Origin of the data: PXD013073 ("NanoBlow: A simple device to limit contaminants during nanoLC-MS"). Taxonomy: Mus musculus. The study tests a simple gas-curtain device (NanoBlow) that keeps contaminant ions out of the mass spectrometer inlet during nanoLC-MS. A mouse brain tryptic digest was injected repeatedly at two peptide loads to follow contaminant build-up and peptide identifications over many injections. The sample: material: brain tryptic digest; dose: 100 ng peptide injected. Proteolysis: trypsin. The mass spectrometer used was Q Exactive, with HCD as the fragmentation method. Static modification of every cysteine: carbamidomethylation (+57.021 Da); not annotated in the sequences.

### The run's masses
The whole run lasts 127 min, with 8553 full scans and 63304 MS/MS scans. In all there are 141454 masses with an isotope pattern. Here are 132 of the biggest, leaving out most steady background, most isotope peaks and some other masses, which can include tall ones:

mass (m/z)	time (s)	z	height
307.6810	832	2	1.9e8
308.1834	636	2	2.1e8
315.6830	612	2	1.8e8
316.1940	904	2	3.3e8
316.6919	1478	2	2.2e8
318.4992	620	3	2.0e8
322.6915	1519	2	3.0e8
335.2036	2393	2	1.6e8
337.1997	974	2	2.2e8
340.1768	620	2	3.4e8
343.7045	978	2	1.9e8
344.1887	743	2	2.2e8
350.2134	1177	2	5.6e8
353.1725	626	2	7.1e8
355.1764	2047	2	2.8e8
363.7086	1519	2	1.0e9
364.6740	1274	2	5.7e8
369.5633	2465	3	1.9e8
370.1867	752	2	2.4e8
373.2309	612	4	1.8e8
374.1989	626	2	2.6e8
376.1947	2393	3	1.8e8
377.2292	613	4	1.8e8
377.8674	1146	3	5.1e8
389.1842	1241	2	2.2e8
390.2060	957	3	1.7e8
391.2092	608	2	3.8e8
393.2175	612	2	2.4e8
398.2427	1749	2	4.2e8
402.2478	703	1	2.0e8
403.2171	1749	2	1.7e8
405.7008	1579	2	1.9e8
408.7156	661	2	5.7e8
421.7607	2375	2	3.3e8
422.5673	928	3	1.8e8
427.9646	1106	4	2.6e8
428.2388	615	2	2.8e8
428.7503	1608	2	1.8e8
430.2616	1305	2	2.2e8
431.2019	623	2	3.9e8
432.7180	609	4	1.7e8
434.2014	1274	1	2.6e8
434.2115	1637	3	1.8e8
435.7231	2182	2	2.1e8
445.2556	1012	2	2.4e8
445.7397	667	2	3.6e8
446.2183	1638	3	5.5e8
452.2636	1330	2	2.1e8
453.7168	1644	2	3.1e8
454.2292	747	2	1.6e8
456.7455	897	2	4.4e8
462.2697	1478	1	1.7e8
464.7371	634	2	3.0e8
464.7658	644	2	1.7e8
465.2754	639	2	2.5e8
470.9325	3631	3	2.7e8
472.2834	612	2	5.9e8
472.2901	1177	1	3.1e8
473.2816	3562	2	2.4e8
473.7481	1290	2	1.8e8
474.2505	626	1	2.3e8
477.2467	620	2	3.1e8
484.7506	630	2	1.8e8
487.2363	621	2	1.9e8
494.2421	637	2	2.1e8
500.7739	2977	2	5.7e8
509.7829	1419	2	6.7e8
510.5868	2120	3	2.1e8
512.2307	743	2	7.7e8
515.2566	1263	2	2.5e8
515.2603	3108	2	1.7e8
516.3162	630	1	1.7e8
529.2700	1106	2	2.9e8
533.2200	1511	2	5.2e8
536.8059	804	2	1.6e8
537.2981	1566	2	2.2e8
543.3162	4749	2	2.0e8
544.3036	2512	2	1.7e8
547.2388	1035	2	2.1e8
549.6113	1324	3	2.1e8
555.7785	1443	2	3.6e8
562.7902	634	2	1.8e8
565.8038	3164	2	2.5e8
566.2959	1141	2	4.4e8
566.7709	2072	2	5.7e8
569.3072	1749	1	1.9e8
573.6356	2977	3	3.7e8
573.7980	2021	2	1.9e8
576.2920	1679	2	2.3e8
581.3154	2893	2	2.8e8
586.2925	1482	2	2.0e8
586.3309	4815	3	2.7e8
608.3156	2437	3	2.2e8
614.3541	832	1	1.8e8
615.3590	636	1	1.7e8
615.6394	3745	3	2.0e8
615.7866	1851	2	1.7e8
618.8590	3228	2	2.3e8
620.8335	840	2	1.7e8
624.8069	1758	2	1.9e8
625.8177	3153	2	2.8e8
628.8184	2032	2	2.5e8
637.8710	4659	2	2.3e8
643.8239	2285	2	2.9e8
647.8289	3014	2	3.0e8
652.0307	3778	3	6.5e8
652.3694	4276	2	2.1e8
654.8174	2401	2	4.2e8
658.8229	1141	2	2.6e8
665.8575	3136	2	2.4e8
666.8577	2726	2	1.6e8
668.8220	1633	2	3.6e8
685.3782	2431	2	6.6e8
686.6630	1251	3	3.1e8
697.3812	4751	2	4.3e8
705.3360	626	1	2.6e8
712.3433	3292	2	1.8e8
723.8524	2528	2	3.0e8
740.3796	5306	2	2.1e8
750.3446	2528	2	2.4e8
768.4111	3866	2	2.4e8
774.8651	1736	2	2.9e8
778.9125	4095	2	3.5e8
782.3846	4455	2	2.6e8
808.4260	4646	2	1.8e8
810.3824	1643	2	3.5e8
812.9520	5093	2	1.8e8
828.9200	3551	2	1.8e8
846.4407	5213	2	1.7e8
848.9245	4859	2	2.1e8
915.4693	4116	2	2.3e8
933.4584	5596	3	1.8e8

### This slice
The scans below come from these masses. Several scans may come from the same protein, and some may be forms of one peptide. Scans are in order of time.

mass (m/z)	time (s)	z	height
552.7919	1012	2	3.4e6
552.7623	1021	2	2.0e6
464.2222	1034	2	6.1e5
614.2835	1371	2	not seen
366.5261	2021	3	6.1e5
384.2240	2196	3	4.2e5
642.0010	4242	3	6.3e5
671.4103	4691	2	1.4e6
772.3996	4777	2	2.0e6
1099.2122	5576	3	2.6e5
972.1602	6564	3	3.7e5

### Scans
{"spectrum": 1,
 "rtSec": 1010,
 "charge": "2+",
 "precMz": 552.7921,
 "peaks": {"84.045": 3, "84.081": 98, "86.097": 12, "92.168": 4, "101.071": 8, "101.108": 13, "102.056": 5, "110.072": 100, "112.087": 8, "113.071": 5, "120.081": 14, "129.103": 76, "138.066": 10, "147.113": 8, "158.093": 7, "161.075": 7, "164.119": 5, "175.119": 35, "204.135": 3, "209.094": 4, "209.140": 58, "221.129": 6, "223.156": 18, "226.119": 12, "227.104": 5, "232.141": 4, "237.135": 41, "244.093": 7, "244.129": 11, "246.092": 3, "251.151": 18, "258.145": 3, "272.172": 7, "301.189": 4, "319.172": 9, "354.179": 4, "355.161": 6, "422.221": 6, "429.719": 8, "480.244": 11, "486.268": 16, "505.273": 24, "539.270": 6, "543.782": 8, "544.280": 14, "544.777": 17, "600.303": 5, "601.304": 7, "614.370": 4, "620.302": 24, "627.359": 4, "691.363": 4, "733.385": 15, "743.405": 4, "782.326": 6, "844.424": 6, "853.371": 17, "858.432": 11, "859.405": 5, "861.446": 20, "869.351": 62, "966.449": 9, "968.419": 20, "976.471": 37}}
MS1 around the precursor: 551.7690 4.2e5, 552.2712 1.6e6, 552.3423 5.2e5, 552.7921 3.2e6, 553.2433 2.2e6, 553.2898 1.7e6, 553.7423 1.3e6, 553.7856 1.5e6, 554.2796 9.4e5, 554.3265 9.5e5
Best match: KDQLDSVSGR
Confidence in the match: 0.99
Other contenders: none close
From: DmX-like protein 2 (Dmxl2, Q8BPN8)
Fragment annotation:
imm(K-NH3): 84.081
y9: 976.471
y1: 175.119
y6: 620.302
y5: 505.273
y8: 861.446
y7: 733.385
a1: 101.108
imm(L/I): 86.097
b2-H2O: 226.119
b2: 244.129
y3: 319.172
parent-H2O++: 543.782
imm(Q): 101.071
imm(R-NH3): 112.087
y1-NH3: 158.093
y8-NH3: 844.424
b3-NH3: 355.161
y8-H2O++: 422.221
b2-NH3: 227.104
b5: 600.303
y2: 232.141
b3-H2O: 354.179
imm(Q-NH3): 84.045

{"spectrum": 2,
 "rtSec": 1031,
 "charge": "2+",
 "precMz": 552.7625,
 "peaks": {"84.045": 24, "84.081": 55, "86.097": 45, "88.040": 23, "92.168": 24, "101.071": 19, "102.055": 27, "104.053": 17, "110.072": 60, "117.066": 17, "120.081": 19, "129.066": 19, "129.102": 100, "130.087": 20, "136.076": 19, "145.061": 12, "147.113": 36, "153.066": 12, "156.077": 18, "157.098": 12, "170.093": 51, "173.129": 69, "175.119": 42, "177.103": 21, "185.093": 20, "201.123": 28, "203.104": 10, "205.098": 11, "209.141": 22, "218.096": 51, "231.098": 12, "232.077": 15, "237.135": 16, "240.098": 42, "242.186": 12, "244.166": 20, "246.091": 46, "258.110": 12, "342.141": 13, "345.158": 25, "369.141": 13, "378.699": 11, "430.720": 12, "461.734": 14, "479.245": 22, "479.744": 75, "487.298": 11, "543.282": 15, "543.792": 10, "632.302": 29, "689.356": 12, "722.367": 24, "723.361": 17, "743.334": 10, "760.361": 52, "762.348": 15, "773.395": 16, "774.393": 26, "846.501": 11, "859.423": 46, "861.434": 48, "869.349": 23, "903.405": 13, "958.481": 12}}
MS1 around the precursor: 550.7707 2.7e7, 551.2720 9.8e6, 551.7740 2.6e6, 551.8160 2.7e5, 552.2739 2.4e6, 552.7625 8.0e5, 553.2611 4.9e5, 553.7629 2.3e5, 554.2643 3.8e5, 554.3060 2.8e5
Best match: NMVQAEQER
Confidence in the match: 0.99
Other contenders: none close
From: Huntingtin (Htt, P42859)
Fragment annotation:
y6: 760.361
a2: 218.096
b2: 246.091
y7: 859.423
y1: 175.119
y5: 632.302
imm(E): 102.055
b3: 345.158
imm(E-H2O): 84.045
imm(Q): 101.071
imm(M): 104.053
y6-NH3: 743.334

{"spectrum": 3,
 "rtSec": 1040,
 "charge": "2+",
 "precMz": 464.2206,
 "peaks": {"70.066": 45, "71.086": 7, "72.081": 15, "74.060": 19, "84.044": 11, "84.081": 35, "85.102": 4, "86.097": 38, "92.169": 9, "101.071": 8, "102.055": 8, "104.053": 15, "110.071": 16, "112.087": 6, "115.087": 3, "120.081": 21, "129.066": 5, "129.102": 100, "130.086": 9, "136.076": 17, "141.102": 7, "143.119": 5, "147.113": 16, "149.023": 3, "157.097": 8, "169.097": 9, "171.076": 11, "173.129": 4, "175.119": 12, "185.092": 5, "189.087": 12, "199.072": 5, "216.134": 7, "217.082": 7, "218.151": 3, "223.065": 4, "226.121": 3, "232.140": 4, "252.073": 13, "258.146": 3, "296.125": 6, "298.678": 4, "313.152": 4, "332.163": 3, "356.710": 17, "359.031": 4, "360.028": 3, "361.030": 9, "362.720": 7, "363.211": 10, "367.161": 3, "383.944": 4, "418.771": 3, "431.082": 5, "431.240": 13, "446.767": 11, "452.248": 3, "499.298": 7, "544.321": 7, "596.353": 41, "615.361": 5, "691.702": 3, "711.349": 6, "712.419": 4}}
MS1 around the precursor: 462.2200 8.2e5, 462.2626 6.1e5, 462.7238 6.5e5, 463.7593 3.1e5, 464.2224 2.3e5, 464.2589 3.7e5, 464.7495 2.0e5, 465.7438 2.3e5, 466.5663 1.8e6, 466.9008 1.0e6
Best match: TDMQYAAK
Confidence in the match: 0.98
Other contenders: none close
From: DnaJ homolog subfamily B member 14 (Dnajb14, Q149L6)
Fragment annotation:
y1-H2O: 129.102
imm(K-NH3): 84.081
a1: 74.060
imm(Y): 136.076
y1: 147.113
imm(M): 104.053
a2: 189.087
imm(Q-NH3): 84.044
y1-NH3: 130.086
imm(Q): 101.071
b2: 217.082
y6: 711.349
b2-H2O: 199.072
y4: 452.248
y2: 218.151

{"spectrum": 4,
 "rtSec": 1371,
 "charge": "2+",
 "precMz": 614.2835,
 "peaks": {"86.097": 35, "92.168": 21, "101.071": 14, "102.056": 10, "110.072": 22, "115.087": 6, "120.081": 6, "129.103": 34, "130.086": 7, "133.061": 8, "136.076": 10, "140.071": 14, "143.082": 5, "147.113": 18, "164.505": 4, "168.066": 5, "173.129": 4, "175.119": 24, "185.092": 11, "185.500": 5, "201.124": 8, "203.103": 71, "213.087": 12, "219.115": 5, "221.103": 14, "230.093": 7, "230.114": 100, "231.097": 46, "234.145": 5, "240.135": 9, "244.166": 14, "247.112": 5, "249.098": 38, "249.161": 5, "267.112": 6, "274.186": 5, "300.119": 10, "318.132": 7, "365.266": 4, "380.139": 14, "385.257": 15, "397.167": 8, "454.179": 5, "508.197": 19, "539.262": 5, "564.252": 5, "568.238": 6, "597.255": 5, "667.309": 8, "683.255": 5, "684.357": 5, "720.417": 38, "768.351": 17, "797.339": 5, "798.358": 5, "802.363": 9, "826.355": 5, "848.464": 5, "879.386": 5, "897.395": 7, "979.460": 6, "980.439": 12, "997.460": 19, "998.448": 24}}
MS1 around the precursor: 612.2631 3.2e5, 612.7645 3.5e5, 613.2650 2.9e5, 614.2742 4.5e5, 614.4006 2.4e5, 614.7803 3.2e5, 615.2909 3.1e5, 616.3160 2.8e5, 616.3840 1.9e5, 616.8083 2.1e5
Best match: TESIEEHATPN
Confidence in the match: 0.99
Other contenders: none close
From: DmX-like protein 2 (Dmxl2, Q8BPN8)
Fragment annotation:
y2: 230.114
a2: 203.103
b2: 231.097
imm(L/I): 86.097
b9: 998.448
imm(H): 110.072
y9: 997.460
b9-H2O: 980.439
b2-H2O: 213.087
b3-H2O: 300.119
imm(E): 102.056
int. SI: 201.124
y1: 133.061
b3: 318.132
b8: 897.395
y9-H2O: 979.460
b7: 826.355
y5: 539.262
a7: 798.358
y7: 797.339
b8-H2O: 879.386
int. SI-CO: 173.129

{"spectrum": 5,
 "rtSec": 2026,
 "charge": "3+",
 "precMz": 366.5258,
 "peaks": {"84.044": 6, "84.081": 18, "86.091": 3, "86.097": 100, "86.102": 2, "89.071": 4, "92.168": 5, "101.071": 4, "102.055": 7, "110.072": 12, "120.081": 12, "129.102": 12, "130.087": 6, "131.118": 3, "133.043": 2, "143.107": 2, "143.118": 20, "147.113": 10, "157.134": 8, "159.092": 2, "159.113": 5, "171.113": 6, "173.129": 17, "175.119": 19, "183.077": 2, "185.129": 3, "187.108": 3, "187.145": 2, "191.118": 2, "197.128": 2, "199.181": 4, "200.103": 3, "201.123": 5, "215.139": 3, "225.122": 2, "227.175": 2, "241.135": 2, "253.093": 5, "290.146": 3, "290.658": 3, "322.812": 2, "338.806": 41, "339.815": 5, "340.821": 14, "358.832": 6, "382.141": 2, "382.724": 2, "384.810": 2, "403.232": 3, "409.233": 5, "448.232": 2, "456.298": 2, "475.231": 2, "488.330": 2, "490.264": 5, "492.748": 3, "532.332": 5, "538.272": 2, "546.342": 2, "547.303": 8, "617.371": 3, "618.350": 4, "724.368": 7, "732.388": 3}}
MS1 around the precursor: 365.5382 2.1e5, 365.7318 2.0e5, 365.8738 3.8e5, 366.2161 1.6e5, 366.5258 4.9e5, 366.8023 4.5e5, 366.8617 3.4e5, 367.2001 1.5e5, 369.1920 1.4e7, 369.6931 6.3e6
Best match: LDHELSLDR
Confidence in the match: 0.99
Other contenders: none close
From: DmX-like protein 2 (Dmxl2, Q8BPN8)
Fragment annotation:
imm(L/I): 86.097
y1: 175.119
imm(H): 110.072
imm(E): 102.055
imm(E-H2O): 84.044
a2: 201.123
y4: 490.264
y2: 290.146
y3: 403.232
y6: 732.388
y8++: 492.748

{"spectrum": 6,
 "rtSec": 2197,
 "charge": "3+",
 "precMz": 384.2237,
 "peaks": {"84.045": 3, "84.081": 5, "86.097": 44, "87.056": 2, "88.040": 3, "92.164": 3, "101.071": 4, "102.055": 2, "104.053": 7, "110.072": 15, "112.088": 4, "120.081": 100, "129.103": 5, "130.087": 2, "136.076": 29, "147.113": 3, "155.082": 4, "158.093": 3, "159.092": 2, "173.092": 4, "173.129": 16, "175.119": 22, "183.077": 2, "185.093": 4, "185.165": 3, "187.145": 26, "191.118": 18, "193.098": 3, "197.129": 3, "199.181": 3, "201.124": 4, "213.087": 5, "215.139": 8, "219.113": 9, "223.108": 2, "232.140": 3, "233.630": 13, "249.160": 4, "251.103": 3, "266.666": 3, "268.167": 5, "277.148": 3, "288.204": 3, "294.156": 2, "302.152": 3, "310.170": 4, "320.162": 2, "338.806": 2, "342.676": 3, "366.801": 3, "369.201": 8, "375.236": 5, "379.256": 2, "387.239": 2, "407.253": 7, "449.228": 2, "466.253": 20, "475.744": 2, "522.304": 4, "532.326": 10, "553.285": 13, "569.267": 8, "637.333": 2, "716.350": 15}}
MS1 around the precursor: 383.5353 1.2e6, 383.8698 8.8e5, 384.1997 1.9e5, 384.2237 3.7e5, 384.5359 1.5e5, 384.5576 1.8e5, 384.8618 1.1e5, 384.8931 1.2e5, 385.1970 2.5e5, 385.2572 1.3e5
Best match: RLHPDPFLR
Confidence in the match: 0.95
Other contenders: none close
From: DmX-like protein 2 (Dmxl2, Q8BPN8)
Fragment annotation:
imm(F): 120.081
imm(L/I): 86.097
y1: 175.119
imm(H): 110.072
y4: 532.326
b3: 407.253
int. PD: 213.087
imm(R-NH3): 112.088
b5++: 310.170
int. PD-CO: 185.093
y2: 288.204
y1-NH3: 158.093
y4++: 266.666
imm(D): 88.040
a3: 379.256

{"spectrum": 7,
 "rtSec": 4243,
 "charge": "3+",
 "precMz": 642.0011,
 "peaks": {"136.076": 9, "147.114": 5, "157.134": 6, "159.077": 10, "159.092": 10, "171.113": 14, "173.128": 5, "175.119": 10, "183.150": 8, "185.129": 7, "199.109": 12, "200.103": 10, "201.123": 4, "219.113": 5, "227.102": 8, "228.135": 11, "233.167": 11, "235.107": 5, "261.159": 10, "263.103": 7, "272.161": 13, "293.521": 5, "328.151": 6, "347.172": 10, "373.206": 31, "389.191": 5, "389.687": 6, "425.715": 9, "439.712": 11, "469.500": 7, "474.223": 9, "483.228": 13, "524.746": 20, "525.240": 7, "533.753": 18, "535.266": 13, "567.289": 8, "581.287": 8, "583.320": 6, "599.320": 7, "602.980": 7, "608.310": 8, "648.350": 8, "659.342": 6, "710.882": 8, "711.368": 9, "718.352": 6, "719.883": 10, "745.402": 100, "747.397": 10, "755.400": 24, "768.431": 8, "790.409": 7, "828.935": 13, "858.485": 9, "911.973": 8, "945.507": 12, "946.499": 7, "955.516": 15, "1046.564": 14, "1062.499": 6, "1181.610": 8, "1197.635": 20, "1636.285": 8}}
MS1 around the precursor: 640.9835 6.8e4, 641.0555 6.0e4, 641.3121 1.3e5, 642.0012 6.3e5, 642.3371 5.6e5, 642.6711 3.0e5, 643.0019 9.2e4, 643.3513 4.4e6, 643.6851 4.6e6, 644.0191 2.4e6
Best match: TPEWQVHTSIPLSCIR
Confidence in the match: 0.99
Other contenders: none close
From: RasGAP-activating-like protein 1 (Rasal1, Q9Z268)
Fragment annotation:
y6: 745.402
y6++: 373.206
b9-H2O++: 524.746
b9++: 533.753
y9: 1046.564
a2: 171.113
y4: 535.266
y8: 945.507
b2: 199.109
b7++: 439.712
int. QV: 228.135
imm(W): 159.092
y1: 175.119
y7: 858.485
b10-H2O++: 581.287
int. PE: 227.102
y5: 648.350
y15++: 911.973
y13-NH3++: 790.409
b9-NH3++: 525.240
b3: 328.151
int. SI-CO: 173.128
int. SI: 201.123

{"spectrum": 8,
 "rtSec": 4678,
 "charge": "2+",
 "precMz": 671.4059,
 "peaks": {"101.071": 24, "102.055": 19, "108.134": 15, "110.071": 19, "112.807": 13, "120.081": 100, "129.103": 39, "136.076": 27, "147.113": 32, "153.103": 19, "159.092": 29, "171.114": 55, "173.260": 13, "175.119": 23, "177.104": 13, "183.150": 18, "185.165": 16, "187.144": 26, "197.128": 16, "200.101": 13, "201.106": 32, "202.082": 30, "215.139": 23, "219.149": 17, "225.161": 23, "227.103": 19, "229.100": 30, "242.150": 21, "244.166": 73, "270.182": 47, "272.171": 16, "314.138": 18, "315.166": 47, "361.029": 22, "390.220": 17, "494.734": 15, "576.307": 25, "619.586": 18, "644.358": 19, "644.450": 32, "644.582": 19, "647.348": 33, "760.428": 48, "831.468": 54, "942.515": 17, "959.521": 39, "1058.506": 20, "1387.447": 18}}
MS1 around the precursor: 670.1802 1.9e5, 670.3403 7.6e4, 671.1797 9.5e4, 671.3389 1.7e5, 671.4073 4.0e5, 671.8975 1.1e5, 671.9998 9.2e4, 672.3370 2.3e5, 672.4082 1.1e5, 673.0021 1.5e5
Best match: VAVLQALASTVNR
Confidence in the match: 0.99
Other contenders: none close
From: Small ribosomal subunit protein mS39 (Ptcd3, Q14C51)
Fragment annotation:
b2: 171.114
y8: 831.468
y7: 760.428
y6-H2O++: 315.166
b3: 270.182
y9: 959.521
y6: 647.348
y5: 576.307
imm(Q): 101.071
y1: 175.119
b2-H2O: 153.103
y9-NH3: 942.515

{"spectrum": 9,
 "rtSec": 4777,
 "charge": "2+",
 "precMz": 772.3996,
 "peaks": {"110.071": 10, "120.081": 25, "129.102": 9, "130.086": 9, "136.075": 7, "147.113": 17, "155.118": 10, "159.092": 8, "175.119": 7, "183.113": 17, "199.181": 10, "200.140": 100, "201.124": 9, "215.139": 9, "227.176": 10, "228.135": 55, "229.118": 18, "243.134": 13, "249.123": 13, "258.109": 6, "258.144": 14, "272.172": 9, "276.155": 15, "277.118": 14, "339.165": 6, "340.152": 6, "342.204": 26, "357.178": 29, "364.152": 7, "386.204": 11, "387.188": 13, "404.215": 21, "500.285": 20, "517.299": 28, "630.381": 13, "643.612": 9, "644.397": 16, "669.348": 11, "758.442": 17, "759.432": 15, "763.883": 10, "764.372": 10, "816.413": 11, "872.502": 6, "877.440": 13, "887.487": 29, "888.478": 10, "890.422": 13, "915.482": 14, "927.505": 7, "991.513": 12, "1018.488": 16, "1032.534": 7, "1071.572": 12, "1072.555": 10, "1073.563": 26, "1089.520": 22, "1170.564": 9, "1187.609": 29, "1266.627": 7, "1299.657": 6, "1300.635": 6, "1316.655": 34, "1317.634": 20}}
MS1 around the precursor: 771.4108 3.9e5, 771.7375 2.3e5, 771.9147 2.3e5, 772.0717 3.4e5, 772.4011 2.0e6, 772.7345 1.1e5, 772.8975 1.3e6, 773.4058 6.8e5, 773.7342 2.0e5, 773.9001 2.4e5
Best match: NLENWEQILQEK
Confidence in the match: 0.99
Other contenders: none close
From: DmX-like protein 2 (Dmxl2, Q8BPN8)
Fragment annotation:
a2: 200.140
b2: 228.135
y10: 1316.655
b3: 357.178
y7: 887.487
y9: 1187.609
y4: 517.299
y8: 1073.563
y3: 404.215
y1: 147.113
y6: 758.442
y2: 276.155
y2-H2O: 258.144
int. LE: 243.134
y5: 630.381
y3-NH3: 387.188
y3-H2O: 386.204
int. IL-CO: 199.181
parent-NH3++: 763.883
int. IL: 227.176
y1-H2O: 129.102
y1-NH3: 130.086
int. LE-CO: 215.139
imm(W): 159.092
int. EQ: 258.109
b3-H2O: 339.165
b3-NH3: 340.152

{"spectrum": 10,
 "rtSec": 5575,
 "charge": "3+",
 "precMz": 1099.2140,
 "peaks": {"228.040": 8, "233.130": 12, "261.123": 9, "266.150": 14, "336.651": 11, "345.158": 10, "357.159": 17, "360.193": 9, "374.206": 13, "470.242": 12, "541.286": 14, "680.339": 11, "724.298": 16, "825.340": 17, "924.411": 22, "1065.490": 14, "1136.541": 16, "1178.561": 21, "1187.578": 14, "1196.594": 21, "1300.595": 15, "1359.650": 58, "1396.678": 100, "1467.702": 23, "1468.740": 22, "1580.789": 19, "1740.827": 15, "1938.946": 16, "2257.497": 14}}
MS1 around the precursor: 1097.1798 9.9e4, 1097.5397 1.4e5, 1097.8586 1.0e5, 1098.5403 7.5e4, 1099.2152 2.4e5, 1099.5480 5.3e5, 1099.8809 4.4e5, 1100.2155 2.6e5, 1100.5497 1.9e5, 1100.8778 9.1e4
Best match: ATPSAGHLSSSSIYPVCLAPYLVVTTCSDNK
Confidence in the match: 0.90
Other contenders: none close
From: DmX-like protein 2 (Dmxl2, Q8BPN8)
Fragment annotation:
y12: 1396.678
b14: 1359.650
y13: 1467.702
y8: 924.411
b13: 1196.594
b13-H2O: 1178.561
y14: 1580.789
y7: 825.340
int. PVC: 357.159
y6: 724.298
y10: 1136.541
y15: 1740.827
b12-H2O: 1065.490
int. IYP: 374.206
int. PVCL: 470.242
int. YP-CO: 233.130
b14++: 680.339
int. CLA: 345.158
int. YPV: 360.193
int. YP: 261.123

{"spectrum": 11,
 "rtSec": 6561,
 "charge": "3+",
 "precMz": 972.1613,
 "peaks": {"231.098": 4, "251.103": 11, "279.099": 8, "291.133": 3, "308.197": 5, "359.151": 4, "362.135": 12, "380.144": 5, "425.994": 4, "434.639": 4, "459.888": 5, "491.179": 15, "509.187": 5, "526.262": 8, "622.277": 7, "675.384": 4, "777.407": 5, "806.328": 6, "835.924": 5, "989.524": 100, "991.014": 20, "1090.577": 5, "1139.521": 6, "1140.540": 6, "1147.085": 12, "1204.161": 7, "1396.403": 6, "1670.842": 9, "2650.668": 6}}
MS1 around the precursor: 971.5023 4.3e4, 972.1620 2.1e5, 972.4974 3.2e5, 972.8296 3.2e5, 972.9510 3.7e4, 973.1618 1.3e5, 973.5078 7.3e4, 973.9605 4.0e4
Best match: DYTEIDSIPPLPLHALLAADQDTSYR
Confidence in the match: 0.90
Other contenders: none close
From: DmX-like protein 2 (Dmxl2, Q8BPN8)
Fragment annotation:
y18++: 989.524
b4-H2O: 491.179
y21++: 1147.085
b3-H2O: 362.135
a2: 251.103
y15: 1670.842
y4: 526.262
b2: 279.099
b5: 622.277
b7-H2O: 806.328
y10: 1139.521
int. IPP: 308.197
y15++: 835.924
b3: 380.144
b4: 509.187
int. TE: 231.098

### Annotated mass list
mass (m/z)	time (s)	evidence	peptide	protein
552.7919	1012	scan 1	KDQLDSVSGR	Dmxl2
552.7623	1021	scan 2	NMVQAEQER	Htt
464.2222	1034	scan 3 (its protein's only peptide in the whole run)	TDMQYAAK	Dnajb14 (rests on one peptide)
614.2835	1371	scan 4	TESIEEHATPN	Dmxl2
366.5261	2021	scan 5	LDHELSLDR	Dmxl2
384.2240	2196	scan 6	RLHPDPFLR	Dmxl2
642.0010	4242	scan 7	TPEWQVHTSIPLSCIR	Rasal1
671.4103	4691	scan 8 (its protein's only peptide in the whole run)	VAVLQALASTVNR	Ptcd3 (rests on one peptide)
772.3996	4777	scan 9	NLENWEQILQEK	Dmxl2
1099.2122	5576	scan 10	ATPSAGHLSSSSIYPVCLAPYLVVTTCSDNK	Dmxl2
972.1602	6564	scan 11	DYTEIDSIPPLPLHALLAADQDTSYR	Dmxl2

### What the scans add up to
- Scans 1, 4, 5, 6, 9, 10 and 11: 7 peptides of DmX-like protein 2 (Dmxl2, Q8BPN8). These scans cover residues 446-454, 994-1024, 1418-1443, 1789-1797, 1920-1929, 2298-2308 and 2545-2556 of its 3032 residues.